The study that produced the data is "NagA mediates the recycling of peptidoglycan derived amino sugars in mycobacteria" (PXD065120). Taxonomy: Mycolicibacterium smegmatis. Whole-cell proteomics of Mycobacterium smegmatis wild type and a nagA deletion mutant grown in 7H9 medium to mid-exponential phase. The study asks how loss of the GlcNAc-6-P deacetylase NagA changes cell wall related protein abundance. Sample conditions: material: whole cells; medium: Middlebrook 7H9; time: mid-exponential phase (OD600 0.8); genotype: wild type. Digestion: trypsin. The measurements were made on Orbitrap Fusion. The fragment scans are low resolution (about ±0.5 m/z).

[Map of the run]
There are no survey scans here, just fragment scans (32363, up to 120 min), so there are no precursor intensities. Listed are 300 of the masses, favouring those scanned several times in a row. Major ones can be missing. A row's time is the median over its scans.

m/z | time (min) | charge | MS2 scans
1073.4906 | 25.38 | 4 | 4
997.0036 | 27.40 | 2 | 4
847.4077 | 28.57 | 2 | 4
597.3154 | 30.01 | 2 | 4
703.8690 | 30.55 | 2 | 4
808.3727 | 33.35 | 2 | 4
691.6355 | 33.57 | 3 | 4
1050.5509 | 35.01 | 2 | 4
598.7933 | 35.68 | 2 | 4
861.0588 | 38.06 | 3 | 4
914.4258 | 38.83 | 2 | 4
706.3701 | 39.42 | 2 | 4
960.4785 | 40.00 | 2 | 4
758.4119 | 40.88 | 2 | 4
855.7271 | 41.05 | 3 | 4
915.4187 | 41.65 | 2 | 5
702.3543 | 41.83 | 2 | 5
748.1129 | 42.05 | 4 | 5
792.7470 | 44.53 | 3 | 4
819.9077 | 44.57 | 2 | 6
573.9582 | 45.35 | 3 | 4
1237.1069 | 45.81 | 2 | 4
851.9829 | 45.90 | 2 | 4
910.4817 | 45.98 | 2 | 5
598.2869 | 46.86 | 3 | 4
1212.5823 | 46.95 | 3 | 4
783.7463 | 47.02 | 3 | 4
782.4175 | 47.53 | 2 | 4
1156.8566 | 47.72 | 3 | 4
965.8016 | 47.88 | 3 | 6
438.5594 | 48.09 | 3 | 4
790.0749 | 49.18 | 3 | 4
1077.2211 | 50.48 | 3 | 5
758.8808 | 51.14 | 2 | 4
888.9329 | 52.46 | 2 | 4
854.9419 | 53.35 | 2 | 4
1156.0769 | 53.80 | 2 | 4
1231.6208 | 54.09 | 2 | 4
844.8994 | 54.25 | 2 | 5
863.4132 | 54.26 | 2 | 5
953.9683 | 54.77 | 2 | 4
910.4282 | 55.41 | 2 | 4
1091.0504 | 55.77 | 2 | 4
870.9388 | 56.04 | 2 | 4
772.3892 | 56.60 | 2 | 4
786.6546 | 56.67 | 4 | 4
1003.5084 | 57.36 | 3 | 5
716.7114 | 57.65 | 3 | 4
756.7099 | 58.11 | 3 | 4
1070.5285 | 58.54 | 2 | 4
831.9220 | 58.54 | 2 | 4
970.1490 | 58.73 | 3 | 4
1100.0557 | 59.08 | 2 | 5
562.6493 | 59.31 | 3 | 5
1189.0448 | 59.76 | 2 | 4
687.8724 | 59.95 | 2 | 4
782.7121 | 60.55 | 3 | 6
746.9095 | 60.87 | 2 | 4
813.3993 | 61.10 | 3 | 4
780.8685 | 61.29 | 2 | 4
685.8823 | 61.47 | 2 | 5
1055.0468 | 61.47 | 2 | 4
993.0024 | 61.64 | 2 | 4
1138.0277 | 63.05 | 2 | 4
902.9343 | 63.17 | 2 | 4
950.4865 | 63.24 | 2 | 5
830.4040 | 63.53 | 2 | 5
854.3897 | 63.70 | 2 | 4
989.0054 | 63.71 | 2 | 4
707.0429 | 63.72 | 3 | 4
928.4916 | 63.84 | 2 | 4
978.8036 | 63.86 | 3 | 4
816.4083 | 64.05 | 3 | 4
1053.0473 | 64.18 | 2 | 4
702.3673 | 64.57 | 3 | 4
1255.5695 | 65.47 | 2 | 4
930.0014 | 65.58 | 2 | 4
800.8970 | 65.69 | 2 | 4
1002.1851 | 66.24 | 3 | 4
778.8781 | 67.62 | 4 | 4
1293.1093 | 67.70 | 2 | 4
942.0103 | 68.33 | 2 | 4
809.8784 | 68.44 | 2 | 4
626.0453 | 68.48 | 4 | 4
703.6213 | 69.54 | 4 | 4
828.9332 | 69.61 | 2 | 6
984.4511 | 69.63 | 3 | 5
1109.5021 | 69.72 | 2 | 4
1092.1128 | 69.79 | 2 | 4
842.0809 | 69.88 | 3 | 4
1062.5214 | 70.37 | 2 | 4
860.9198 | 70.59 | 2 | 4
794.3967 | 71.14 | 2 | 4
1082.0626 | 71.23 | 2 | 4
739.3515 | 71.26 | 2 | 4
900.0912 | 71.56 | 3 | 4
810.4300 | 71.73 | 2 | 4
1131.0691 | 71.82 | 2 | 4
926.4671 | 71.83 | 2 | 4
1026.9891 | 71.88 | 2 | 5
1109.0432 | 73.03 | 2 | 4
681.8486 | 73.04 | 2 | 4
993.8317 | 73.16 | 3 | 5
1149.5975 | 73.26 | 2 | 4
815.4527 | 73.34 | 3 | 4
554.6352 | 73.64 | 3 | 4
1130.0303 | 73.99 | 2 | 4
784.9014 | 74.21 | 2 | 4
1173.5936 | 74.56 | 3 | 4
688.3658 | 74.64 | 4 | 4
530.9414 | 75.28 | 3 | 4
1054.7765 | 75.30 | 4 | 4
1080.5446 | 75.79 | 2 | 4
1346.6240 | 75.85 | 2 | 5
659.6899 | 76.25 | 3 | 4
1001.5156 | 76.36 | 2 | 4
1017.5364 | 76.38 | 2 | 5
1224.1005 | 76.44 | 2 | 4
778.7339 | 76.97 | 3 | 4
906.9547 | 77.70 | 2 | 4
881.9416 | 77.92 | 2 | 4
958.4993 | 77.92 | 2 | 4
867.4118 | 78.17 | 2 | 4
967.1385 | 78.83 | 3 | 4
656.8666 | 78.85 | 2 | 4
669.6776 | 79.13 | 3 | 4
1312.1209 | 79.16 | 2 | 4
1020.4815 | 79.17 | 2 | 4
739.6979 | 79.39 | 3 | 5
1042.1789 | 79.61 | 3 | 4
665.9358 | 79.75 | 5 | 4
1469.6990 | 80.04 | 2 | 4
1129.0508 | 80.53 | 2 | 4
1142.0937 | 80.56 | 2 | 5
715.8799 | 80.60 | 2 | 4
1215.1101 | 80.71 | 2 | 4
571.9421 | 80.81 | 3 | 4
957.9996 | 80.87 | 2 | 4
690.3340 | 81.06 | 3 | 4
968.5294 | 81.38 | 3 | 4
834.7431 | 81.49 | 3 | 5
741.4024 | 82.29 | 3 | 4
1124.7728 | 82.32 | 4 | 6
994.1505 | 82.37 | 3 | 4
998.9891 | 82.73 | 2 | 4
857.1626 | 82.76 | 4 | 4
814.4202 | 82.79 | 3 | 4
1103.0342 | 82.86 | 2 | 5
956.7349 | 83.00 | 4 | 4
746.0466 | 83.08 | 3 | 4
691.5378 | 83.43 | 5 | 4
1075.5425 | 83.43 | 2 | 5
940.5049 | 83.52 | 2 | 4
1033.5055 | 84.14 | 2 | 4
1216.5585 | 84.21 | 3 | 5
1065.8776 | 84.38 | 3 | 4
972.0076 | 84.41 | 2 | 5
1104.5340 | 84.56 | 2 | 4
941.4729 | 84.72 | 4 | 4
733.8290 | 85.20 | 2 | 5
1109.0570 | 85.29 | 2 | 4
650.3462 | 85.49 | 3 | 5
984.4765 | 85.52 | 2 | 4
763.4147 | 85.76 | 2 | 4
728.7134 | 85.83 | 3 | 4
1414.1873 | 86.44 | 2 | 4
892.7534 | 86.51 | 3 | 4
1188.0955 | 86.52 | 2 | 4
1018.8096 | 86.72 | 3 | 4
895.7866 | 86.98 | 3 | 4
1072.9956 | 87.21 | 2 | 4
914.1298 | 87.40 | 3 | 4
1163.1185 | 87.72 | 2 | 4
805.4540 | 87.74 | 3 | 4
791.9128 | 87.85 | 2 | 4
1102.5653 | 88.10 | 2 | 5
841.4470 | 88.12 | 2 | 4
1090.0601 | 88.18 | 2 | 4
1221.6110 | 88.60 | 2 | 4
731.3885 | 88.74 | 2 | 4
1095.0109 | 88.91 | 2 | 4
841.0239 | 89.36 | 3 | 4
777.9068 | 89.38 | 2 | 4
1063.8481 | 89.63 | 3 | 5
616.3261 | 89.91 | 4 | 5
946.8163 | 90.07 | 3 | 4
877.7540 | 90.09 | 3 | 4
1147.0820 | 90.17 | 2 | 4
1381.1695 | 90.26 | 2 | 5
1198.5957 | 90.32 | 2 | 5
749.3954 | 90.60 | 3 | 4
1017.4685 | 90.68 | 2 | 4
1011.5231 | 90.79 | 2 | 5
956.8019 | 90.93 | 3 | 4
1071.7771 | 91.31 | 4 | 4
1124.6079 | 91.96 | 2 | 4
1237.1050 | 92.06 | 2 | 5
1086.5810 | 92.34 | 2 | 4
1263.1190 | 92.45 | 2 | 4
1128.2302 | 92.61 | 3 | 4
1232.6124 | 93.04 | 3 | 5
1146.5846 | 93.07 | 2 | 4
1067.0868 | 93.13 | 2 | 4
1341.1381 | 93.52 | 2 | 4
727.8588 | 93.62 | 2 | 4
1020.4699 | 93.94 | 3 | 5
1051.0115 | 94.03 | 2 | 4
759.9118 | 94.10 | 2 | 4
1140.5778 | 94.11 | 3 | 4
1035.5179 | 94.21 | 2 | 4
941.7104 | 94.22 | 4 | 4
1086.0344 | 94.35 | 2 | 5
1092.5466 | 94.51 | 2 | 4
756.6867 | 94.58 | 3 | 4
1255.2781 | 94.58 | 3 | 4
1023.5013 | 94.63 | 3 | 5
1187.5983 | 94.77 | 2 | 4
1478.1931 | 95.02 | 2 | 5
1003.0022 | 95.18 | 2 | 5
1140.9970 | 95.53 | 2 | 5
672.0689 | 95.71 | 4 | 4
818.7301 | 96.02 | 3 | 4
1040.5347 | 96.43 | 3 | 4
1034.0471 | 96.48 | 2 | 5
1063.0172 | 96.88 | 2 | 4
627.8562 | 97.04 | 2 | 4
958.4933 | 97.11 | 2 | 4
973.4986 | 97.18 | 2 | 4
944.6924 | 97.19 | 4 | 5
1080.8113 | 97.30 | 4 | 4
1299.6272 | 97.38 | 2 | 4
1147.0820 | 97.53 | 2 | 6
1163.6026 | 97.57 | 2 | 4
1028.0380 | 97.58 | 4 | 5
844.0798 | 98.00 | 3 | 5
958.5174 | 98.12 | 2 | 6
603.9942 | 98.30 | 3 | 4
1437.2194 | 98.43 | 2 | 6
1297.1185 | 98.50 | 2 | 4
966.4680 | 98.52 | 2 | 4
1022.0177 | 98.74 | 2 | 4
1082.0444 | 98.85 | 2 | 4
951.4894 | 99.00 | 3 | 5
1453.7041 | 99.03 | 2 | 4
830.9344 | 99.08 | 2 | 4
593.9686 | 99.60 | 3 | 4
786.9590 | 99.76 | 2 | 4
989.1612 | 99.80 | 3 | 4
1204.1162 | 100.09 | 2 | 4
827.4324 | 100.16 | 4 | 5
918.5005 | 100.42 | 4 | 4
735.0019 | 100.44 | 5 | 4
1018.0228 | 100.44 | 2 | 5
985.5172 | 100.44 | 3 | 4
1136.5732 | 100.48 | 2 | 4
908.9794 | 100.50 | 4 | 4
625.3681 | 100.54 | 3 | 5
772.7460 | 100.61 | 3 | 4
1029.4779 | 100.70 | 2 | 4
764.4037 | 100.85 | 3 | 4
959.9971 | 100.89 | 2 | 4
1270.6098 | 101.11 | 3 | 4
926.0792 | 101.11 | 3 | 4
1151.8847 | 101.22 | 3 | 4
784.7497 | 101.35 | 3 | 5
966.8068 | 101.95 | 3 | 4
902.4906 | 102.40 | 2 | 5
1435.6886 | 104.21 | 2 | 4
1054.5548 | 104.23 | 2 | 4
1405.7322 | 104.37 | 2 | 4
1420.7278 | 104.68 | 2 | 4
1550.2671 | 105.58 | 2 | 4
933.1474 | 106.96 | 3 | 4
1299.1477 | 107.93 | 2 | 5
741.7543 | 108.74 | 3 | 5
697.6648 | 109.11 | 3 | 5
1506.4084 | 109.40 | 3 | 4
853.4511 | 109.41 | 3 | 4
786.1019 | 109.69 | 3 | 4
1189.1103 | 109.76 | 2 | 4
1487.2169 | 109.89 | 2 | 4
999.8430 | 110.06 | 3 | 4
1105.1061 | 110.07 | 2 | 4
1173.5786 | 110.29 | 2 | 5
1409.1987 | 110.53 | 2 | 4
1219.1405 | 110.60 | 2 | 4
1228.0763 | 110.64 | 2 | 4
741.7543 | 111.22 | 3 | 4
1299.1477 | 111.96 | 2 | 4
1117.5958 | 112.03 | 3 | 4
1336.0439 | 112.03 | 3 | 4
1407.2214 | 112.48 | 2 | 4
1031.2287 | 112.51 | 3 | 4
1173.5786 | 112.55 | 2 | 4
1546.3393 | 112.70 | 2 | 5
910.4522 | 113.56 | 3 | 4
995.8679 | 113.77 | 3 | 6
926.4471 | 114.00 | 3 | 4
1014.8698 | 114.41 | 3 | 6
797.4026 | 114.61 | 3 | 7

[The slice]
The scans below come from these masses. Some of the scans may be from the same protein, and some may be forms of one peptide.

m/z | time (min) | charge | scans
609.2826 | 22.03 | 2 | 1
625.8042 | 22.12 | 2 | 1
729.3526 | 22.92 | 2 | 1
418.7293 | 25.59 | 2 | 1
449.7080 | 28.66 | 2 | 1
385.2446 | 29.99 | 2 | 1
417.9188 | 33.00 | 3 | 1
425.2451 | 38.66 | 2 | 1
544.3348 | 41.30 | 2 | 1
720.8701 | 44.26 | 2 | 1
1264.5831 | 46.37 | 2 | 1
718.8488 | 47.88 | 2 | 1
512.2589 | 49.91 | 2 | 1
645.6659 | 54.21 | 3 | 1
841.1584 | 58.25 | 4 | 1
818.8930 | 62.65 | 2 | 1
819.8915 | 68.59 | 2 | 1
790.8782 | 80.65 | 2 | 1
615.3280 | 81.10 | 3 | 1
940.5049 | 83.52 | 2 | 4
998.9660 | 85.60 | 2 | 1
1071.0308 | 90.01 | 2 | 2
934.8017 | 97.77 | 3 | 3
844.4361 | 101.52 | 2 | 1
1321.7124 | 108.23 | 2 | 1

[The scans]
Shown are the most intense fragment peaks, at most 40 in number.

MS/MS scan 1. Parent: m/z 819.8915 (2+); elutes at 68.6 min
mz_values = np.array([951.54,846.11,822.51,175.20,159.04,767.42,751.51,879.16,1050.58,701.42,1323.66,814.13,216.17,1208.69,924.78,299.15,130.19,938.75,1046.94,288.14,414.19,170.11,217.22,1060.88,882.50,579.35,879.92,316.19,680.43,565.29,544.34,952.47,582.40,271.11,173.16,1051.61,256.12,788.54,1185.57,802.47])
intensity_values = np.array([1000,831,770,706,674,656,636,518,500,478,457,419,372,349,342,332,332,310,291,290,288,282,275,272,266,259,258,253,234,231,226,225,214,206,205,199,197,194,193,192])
Likeliest peptide: WEDGTVEAATAAYVR
ID confidence: 0.99
Peak assignments:
mz,ion
951.54,y9
822.51,y8
175.20,y1
751.51,y7
1050.58,y10
1323.66,y13
1208.69,y12
288.14,a2
414.19,b3-NH3
579.35,y5
316.19,b2
680.43,y6
952.47,y9 isotope
1051.61,y10 isotope
1185.57,b12-NH3

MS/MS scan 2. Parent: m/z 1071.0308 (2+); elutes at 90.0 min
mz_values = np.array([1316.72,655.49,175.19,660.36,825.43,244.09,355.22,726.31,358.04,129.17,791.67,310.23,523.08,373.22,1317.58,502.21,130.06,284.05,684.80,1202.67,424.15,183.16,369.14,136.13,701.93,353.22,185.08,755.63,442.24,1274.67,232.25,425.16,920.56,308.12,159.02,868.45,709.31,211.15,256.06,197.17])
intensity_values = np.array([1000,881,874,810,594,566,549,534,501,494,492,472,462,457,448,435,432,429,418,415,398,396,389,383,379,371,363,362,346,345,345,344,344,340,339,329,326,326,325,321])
Likeliest peptide: DPGTANVAVPDMVSGIDAGVAGK
ID confidence: 0.60
Competing matches: another sequence or form (0.40)
Peak assignments:
mz,ion
1316.72,y14
655.49,b7
825.43,b9
726.31,b8
129.17,y1-H2O
1317.58,y14 isotope
502.21,y6
424.15,b5-H2O
353.22,b4-H2O
185.08,a2
442.24,b5
709.31,b8-NH3

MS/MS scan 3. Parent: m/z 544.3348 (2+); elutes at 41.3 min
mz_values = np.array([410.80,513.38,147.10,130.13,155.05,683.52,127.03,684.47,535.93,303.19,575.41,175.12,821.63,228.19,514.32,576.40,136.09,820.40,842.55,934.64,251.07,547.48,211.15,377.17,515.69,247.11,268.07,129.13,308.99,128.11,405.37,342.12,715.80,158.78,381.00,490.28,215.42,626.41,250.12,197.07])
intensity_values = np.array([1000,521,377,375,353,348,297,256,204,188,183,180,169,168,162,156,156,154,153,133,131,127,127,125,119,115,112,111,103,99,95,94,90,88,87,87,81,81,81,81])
Likeliest peptide: GPLHGIPLGVK
ID confidence: 0.99
Peak assignments:
mz,ion
410.80,y8++
513.38,y5
147.10,y1
130.13,y1-NH3
155.05,b2
683.52,y7
127.03,a2
303.19,y3
575.41,b6
228.19,y2-H2O
514.32,y5 isotope
820.40,y8
842.55,b9
377.17,a4
268.07,b3
129.13,y1-H2O
405.37,b4
626.41,y6
250.12,b3-H2O

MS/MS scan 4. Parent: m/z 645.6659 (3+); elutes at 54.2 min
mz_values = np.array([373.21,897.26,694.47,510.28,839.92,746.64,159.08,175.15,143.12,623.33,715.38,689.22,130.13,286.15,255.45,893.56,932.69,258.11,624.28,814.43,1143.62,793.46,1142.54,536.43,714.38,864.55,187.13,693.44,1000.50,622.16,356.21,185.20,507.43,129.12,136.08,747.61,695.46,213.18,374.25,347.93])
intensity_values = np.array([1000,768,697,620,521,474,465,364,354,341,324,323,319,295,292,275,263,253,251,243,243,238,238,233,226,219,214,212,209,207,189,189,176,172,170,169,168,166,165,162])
Likeliest peptide: AADADDRVWAAVALHPTR
ID confidence: 0.99
Peak assignments:
mz,ion
373.21,y3
897.26,y16++
694.47,y6
510.28,y4
839.92,y15++
746.64,y13++
159.08,immonium W
175.15,y1
143.12,b2
623.33,y5
715.38,b7
689.22,y12++
932.69,y17++
258.11,b3
814.43,b8
793.46,y7
1142.54,b11
536.43,b10++
864.55,y8
187.13,y3++
1000.50,b9
622.16,y17+++
356.21,y3-NH3
695.46,y6 isotope
374.25,y3 isotope
347.93,y6++

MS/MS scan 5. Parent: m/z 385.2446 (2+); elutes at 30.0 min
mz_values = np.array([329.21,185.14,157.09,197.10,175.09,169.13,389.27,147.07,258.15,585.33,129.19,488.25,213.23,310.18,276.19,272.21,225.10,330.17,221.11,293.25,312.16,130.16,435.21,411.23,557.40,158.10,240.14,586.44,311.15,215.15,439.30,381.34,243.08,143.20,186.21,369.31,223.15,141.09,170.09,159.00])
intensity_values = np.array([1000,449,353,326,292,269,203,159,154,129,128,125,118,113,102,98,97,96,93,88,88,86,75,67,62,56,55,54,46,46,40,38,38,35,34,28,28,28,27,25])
Likeliest peptide: IAPVLEK
ID confidence: 0.99
Peak assignments:
mz,ion
185.14,b2
157.09,a2
389.27,y3
147.07,y1
258.15,y2-H2O
585.33,y5
129.19,y1-H2O
488.25,y4
276.19,y2
293.25,y5++
586.44,y5 isotope
381.34,b4

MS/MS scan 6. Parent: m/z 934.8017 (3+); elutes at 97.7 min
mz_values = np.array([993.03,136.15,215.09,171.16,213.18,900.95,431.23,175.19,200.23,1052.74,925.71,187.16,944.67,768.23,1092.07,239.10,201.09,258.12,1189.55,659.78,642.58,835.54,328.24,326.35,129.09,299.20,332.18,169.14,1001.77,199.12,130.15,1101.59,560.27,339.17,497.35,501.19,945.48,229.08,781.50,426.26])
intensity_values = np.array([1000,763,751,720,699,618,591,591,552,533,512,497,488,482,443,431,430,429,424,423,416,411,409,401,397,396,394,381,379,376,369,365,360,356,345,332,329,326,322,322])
Likeliest peptide: GVITDDVTIAQQALTHYDVSDNASLR
ID confidence: 0.90
Peak assignments:
mz,ion
136.15,immonium Y
175.19,y1
129.09,a2
1001.77,y18++
1101.59,y20++
560.27,y5
781.50,y14++

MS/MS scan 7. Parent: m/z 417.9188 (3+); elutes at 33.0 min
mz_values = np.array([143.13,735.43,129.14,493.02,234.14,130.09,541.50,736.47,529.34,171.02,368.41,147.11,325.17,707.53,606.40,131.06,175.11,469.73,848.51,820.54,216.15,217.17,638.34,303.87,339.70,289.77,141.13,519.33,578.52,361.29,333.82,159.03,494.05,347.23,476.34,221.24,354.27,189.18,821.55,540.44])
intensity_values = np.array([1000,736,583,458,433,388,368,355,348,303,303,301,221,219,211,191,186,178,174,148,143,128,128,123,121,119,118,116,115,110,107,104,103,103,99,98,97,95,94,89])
Likeliest peptide: AVPARPALELSK
ID confidence: 0.99
Peak assignments:
mz,ion
143.13,a2
129.14,y1-H2O
493.02,y9++
234.14,y2
541.50,y10++
171.02,b2
147.11,y1
216.15,y2-H2O
361.29,y10+++
347.23,y3
476.34,y4

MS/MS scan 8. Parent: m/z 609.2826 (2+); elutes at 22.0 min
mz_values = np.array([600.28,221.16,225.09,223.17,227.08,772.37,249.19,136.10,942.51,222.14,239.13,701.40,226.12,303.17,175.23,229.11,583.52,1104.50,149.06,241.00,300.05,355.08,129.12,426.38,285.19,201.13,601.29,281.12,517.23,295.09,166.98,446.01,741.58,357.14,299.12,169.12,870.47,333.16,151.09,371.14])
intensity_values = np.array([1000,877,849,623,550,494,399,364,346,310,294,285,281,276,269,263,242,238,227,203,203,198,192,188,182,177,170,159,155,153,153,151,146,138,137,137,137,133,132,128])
Likeliest peptide: LDGC(+57.02)ATPAEQR
ID confidence: 0.99
Peak assignments:
mz,ion
772.37,y7
701.40,y6
303.17,y2
175.23,y1
229.11,b2
1104.50,y10
285.19,y2-H2O
201.13,a2
517.23,b5

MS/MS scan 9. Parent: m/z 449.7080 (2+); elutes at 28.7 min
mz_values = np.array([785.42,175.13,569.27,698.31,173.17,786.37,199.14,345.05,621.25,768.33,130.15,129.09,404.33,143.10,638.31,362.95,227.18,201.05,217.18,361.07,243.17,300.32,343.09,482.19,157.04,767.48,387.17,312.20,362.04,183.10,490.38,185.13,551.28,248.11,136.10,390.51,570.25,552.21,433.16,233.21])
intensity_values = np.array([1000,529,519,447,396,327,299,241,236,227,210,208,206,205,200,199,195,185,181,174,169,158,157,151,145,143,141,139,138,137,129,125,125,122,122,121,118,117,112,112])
Likeliest peptide: LSESC(+57.02)RF
ID confidence: 0.99
Peak assignments:
mz,ion
785.42,y6
569.27,y4
698.31,y5
173.17,a2
786.37,y6 isotope
768.33,y6-NH3
201.05,b2
482.19,y3
312.20,b3-H2O
183.10,b2-H2O
551.28,y4-H2O
570.25,y4 isotope

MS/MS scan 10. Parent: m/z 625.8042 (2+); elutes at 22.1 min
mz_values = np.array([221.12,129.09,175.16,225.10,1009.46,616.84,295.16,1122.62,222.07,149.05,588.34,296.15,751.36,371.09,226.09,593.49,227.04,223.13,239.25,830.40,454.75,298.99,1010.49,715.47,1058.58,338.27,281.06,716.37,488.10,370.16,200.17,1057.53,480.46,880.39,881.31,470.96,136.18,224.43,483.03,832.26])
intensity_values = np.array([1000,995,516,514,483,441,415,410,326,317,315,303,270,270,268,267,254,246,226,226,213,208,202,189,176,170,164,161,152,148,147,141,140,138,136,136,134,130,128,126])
Likeliest peptide: KLEEYGSGPDR
ID confidence: 0.99
Peak assignments:
mz,ion
175.16,y1
225.10,b2-NH3
1009.46,y9
616.84,p-H2O++
1122.62,y10
588.34,y6
751.36,y7
1010.49,y9 isotope
1058.58,b10-H2O
370.16,y3-NH3
880.39,y8
136.18,immonium Y

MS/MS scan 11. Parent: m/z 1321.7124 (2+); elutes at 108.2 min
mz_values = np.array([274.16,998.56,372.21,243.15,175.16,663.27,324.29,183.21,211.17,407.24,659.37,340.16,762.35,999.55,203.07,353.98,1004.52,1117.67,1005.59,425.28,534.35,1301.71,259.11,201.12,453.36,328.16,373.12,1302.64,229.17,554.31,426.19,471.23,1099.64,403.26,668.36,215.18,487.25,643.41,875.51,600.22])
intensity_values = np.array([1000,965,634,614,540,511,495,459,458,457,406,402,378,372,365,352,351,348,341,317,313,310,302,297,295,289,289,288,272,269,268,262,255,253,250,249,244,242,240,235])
Likeliest peptide: LEEVEPLLTAFVTTTPELALEQAK
ID confidence: 0.90
Peak assignments:
mz,ion
998.56,y9
372.21,b3
243.15,b2
659.37,y6
999.55,y9 isotope
1301.71,y12
201.12,y2-NH3
453.36,b4-H2O
328.16,y3-H2O
1302.64,y12 isotope
471.23,b4
1099.64,y10
215.18,a2
600.22,b5

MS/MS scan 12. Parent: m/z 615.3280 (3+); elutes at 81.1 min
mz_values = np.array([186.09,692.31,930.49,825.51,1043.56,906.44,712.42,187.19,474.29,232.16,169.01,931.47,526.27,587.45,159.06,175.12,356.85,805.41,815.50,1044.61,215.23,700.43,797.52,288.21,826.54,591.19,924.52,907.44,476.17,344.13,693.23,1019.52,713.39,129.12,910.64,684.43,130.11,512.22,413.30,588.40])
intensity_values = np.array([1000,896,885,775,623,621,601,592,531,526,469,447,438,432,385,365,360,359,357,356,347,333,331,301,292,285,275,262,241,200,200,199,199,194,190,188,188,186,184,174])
Likeliest peptide: RQQLWLITLTDEDGR
ID confidence: 0.99
Peak assignments:
mz,ion
692.31,y6
825.51,b6
906.44,y8
712.42,b5
232.16,y2
526.27,b4
159.06,immonium W
175.12,y1
356.85,b5++
805.41,y7
826.54,b6 isotope
591.19,y5
907.44,y8 isotope
476.17,y4
693.23,y6 isotope
1019.52,y9
713.39,b5 isotope
129.12,a1
684.43,a5
413.30,b3

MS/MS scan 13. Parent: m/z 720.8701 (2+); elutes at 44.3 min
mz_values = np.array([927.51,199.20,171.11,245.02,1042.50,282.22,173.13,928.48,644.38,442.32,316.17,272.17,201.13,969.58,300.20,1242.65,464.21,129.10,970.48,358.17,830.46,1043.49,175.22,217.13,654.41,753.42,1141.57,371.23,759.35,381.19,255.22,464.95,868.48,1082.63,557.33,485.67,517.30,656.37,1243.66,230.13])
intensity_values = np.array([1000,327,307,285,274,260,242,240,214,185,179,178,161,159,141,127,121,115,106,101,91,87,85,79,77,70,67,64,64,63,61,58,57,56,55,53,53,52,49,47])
Likeliest peptide: VVTVDPADSDAVPR
ID confidence: 0.99
Peak assignments:
mz,ion
927.51,y9
199.20,b2
171.11,a2
1042.50,y10
282.22,b3-H2O
928.48,y9 isotope
644.38,y6
442.32,y4
272.17,y2
300.20,b3
1242.65,y12
464.21,y9++
830.46,y8
1043.49,y10 isotope
175.22,y1
654.41,a7
759.35,y7
381.19,b4-H2O
255.22,y2-NH3
557.33,y5
1243.66,y12 isotope

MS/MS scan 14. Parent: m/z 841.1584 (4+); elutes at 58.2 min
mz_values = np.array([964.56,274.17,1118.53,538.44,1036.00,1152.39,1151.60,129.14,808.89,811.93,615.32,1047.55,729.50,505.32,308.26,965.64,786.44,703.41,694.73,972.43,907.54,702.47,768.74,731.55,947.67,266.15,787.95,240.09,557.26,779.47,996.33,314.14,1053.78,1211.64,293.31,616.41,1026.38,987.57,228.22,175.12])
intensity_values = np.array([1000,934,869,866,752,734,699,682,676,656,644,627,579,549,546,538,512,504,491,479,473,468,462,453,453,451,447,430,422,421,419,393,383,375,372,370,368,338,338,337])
Likeliest peptide: EKPPAPEPLTPLVDAHTHLDAC(+57.02)GADNPEDVR
ID confidence: 0.90
Peak assignments:
mz,ion
274.17,y2
1151.60,y21++
615.32,y5
729.50,y6
308.26,y5++
972.43,y9
175.12,y1

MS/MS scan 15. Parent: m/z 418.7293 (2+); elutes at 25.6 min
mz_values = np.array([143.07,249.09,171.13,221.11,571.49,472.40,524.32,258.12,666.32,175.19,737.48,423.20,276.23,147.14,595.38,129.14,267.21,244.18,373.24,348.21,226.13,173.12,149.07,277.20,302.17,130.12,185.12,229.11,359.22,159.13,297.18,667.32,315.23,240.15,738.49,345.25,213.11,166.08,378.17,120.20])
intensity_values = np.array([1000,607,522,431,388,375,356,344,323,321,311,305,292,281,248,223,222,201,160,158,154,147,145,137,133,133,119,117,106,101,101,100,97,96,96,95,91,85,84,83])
Likeliest peptide: VAAATFEK
ID confidence: 0.99
Peak assignments:
mz,ion
143.07,a2
171.13,b2
524.32,y4
666.32,y6
737.48,y7
423.20,y3
276.23,y2
147.14,y1
595.38,y5
129.14,y1-H2O
667.32,y6 isotope
738.49,y7 isotope
120.20,immonium F

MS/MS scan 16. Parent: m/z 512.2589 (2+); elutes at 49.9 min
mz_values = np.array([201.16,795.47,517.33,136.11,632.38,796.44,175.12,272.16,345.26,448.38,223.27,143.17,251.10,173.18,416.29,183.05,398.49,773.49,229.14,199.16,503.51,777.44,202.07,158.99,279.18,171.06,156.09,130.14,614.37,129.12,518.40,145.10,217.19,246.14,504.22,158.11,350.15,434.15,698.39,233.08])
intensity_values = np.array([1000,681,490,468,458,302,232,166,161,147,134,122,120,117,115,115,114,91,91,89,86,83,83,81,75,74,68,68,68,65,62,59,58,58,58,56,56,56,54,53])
Likeliest peptide: DLYDTAGIR
ID confidence: 0.99
Peak assignments:
mz,ion
201.16,a2
795.47,y7
517.33,y5
136.11,immonium Y
632.38,y6
796.44,y7 isotope
175.12,y1
345.26,y3
416.29,y4
398.49,y7++
229.14,b2
503.51,p-H2O++
777.44,y7-H2O
614.37,y6-H2O
518.40,y5 isotope
158.11,y1-NH3

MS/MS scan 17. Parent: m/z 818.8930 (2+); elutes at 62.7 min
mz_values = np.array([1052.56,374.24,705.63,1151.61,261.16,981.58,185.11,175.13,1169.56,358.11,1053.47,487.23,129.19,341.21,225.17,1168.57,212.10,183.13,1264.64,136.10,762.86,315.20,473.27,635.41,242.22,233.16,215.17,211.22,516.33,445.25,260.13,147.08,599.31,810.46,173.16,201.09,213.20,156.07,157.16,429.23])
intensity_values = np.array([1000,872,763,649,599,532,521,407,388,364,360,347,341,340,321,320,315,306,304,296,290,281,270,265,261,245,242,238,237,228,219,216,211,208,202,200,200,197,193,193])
Likeliest peptide: GAPNEPYC(+57.02)LPYTVR
ID confidence: 0.90
Peak assignments:
mz,ion
175.13,y1
129.19,b2
1168.57,y9
136.10,immonium Y
635.41,y5

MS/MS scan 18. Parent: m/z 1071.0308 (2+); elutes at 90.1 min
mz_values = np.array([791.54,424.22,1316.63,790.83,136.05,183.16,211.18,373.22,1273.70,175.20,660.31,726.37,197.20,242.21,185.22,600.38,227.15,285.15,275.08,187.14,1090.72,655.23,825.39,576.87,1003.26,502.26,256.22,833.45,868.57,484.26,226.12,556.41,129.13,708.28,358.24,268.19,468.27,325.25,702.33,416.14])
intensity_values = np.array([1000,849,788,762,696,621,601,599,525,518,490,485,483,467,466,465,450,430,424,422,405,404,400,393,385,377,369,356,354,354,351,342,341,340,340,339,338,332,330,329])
Likeliest peptide: DPGTANVAVPDMVSGIDAGVAGK
ID confidence: 0.90
Peak assignments:
mz,ion
424.22,b5-H2O
1316.63,y14
726.37,b8
242.21,a3
185.22,a2
275.08,y3
655.23,b7
825.39,b9
502.26,y6
484.26,y6-H2O
129.13,y1-H2O
708.28,b8-H2O or y15++

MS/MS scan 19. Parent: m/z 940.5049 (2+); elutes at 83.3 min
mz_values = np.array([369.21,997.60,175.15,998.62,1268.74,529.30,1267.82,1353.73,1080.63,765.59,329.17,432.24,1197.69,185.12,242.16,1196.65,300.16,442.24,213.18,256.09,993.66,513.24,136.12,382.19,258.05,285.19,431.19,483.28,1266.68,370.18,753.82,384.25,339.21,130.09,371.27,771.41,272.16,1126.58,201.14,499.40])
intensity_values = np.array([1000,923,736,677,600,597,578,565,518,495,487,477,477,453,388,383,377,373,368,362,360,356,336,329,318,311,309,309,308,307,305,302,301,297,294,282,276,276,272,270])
Likeliest peptide: VGVASLSWSLDHVGPLSR
ID confidence: 0.99
Peak assignments:
mz,ion
175.15,y1
529.30,y5
1353.73,y12
1080.63,y10
765.59,y7
256.09,b3
993.66,y9
1266.68,y11
499.40,a6

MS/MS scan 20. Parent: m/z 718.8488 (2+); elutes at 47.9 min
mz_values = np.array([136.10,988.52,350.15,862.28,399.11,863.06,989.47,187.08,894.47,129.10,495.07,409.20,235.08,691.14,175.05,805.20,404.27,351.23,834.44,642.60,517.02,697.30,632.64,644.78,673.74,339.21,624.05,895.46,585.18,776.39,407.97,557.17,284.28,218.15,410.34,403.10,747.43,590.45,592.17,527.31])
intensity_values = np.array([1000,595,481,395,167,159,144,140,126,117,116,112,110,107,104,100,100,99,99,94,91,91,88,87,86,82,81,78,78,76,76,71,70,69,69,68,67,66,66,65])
Likeliest peptide: ADYVPDADSVSVAK
ID confidence: 0.99
Peak assignments:
mz,ion
136.10,immonium Y
988.52,y10
350.15,b3
989.47,y10 isotope
187.08,b2
129.10,y1-H2O
495.07,y10++
404.27,y4
351.23,b3 isotope
776.39,y8
218.15,y2
590.45,y6

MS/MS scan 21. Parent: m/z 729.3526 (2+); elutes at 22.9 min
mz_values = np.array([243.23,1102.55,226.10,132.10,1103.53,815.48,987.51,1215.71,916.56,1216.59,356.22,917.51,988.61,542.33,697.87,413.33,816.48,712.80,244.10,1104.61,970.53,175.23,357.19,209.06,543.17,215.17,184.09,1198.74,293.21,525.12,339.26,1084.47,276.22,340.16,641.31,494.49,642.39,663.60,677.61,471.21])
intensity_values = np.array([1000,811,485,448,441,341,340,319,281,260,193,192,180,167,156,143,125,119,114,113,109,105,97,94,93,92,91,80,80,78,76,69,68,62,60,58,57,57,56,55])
Likeliest peptide: NQIDATSSVEHTR
ID confidence: 0.99
Peak assignments:
mz,ion
243.23,b2
1102.55,y10
226.10,b2-NH3
1103.53,y10 isotope
815.48,y7
987.51,y9
1215.71,y11
916.56,y8 or b9
1216.59,y11 isotope
356.22,b3
988.61,y9 isotope
542.33,y4 or b5
413.33,y3
816.48,y7 isotope
970.53,y9-NH3
175.23,y1
215.17,a2
1198.74,y11-NH3
339.26,b3-NH3
1084.47,y10-H2O
276.22,y2
641.31,y5
494.49,y9++
663.60,y12-H2O++
471.21,b4

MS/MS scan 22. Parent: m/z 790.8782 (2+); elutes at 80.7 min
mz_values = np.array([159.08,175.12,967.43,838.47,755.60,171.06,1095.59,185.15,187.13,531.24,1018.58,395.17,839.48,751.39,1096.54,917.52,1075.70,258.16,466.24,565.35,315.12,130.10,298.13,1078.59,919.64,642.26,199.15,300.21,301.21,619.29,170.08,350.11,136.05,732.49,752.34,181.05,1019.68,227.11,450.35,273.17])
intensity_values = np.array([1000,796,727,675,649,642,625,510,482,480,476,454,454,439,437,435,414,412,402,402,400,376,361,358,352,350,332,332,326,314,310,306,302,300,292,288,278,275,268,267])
Likeliest peptide: LGEWQESWVAGYR
ID confidence: 0.99
Peak assignments:
mz,ion
159.08,immonium W
175.12,y1
967.43,y8
838.47,y7
171.06,b2
1095.59,y9
395.17,y3
839.48,y7 isotope
751.39,y6
1096.54,y9 isotope
466.24,y4
565.35,y5
300.21,b3
136.05,immonium Y

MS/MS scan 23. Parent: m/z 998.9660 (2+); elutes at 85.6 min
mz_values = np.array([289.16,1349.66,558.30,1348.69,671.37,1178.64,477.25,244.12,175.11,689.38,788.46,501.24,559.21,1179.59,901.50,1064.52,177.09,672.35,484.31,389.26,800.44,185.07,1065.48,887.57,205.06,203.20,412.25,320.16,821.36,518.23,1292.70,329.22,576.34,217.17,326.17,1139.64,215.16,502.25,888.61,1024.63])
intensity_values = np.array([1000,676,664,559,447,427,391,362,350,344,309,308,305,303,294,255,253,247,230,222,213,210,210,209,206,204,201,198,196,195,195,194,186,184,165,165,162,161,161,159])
Likeliest peptide: GFDSEIGLNYTELGPDGGR
ID confidence: 0.99
Peak assignments:
mz,ion
289.16,y3
558.30,y6
1348.69,y13
671.37,y7
1178.64,y11
175.11,y1
501.24,y5
559.21,y6 isotope
1179.59,y11 isotope
901.50,y9
1064.52,y10
177.09,a2
672.35,y7 isotope
484.31,y5-NH3
389.26,b4-H2O
800.44,y8
1065.48,y10 isotope
205.06,b2
320.16,b3
518.23,b5-H2O
215.16,y2-NH3

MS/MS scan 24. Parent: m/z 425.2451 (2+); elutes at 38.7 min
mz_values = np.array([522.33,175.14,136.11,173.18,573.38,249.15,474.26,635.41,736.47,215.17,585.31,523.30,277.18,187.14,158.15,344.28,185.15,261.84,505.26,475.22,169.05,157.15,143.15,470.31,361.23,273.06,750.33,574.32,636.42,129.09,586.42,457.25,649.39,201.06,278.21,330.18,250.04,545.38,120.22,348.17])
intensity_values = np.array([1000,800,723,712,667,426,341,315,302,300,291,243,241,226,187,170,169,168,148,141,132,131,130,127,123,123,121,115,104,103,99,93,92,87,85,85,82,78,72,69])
Likeliest peptide: IYVLADR
ID confidence: 0.99
Peak assignments:
mz,ion
175.14,y1
136.11,immonium Y
573.38,y5
249.15,a2
474.26,y4
736.47,y6
277.18,b2
158.15,y1-NH3
344.28,y3-NH3
475.22,y4 isotope
157.15,y1-H2O
361.23,y3
574.32,y5 isotope
457.25,y4-NH3
348.17,a3

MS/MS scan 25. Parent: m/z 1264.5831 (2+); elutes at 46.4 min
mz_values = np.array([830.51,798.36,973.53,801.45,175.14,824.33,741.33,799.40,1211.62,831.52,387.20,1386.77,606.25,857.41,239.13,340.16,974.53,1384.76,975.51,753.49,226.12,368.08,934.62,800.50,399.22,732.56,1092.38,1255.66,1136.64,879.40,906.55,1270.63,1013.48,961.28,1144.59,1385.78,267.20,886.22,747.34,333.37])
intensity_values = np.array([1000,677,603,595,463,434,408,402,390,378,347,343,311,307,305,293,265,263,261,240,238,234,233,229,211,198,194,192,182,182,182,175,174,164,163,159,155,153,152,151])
Likeliest peptide: THTHEFAYGATTPTTGNPWAPDR
ID confidence: 0.90
Peak assignments:
mz,ion
175.14,y1
824.33,b7
741.33,y6
1211.62,y11
387.20,y3
606.25,b5
239.13,b2
340.16,b3
753.49,b6
1255.66,p-H2O++
1136.64,y21-H2O++
879.40,y17-H2O++
1013.48,y9

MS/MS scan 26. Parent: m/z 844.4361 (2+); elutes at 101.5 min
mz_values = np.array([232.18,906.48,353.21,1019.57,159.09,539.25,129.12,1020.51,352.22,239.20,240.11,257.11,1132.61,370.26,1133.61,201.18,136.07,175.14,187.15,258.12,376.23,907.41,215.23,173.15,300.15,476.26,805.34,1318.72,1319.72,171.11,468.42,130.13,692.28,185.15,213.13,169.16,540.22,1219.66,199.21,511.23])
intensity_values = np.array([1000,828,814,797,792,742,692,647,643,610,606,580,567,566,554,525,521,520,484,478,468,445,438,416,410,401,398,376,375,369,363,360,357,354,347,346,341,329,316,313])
Against scan 12, the neutral mass is about 156.10 Da lighter. Shared peaks include that scan's y1, y2, y4, y6, y7, y8 and y9. Moved by the same mass: scan 12's b3 to 257.11 (b2 here), b4 to 370.26 (b3 here).
Likeliest peptide: QQLWLITLTDEDGR
ID confidence: 0.99
Peak assignments:
mz,ion
232.18,y2
906.48,y8
353.21,b3-NH3
1019.57,y9
159.09,immonium W
539.25,b4-NH3
1020.51,y9 isotope
352.22,b3-H2O
239.20,b2-H2O
257.11,b2
1132.61,y10
370.26,b3
175.14,y1
907.41,y8 isotope
476.26,y4
805.34,y7
1318.72,y11
1319.72,y11 isotope
692.28,y6
540.22,b4-NH3 isotope

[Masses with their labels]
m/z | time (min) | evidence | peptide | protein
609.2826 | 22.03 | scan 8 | LDGC(+57.02)ATPAEQR | tatD
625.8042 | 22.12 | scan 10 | KLEEYGSGPDR | Aminoglycoside phosphotransferase (A0QP47)
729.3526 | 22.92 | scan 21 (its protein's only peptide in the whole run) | NQIDATSSVEHTR | MSMEG_2111 (rests on one peptide)
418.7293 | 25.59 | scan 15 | VAAATFEK | amiD
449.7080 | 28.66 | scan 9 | LSESC(+57.02)RF | tatD
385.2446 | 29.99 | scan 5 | IAPVLEK | amiD
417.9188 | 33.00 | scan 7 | AVPARPALELSK | GCN5-related N-acetyltransferase (I7FKA4)
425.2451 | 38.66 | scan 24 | IYVLADR | GCN5-related N-acetyltransferase (I7FKA4)
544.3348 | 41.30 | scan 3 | GPLHGIPLGVK | amiD
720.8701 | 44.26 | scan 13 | VVTVDPADSDAVPR | Aminoglycoside phosphotransferase (A0QP47)
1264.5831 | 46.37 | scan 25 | THTHEFAYGATTPTTGNPWAPDR | amiD
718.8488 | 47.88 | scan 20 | ADYVPDADSVSVAK | amiD
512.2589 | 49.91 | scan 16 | DLYDTAGIR | amiD
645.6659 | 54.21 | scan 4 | AADADDRVWAAVALHPTR | tatD
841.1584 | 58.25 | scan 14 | EKPPAPEPLTPLVDAHTHLDAC(+57.02)GADNPEDVR | tatD
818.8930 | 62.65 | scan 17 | GAPNEPYC(+57.02)LPYTVR | tatD
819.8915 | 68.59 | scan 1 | WEDGTVEAATAAYVR | amiD
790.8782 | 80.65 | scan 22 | LGEWQESWVAGYR | Aminoglycoside phosphotransferase (A0QP47)
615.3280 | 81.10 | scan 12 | RQQLWLITLTDEDGR | Thioesterase superfamily protein (I7GA35)
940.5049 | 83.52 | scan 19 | VGVASLSWSLDHVGPLSR | amiD
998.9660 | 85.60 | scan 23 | GFDSEIGLNYTELGPDGGR | Thioesterase superfamily protein (I7GA35)
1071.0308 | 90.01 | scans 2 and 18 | DPGTANVAVPDMVSGIDAGVAGK | amiD
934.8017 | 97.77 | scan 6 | GVITDDVTIAQQALTHYDVSDNASLR | Aminoglycoside phosphotransferase (A0QP47)
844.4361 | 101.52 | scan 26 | QQLWLITLTDEDGR | Thioesterase superfamily protein (I7GA35)
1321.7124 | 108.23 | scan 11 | LEEVEPLLTAFVTTTPELALEQAK | amiD

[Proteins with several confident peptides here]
- Scans 1, 3, 5, 11, 15, 16, 18, 19, 20 and 25: 10 peptides of Amidase (amiD, I7FF89). These scans cover residues 33-56, 69-88, 97-110, 122-144, 196-213, 232-254, 277-284, 389-403 and 460-466 of its 468 residues. Scan 2 may belong here too.
- Scans 4, 8, 9, 14 and 17: 5 peptides of TatD-related deoxyribonuclease (tatD, I7G7N5). These scans cover residues 9-39, 69-86, 123-133, 238-251 and 278-284 of its 284 residues.
- Scans 6, 10, 13 and 22: 4 peptides of Aminoglycoside phosphotransferase (MSMEG_0270, A0QP47). These scans cover residues 2-27, 91-104, 194-204 and 258-270 of its 334 residues.
- Scans 7 and 24: 2 peptides of GCN5-related N-acetyltransferase (MSMEI_2720, I7FKA4). These scans cover residues 89-107 of its 176 residues.
- Scans 12, 23 and 26: 3 peptides of Thioesterase superfamily protein (MSMEI_3543, I7GA35). These scans cover residues 12-30 and 105-119 of its 135 residues.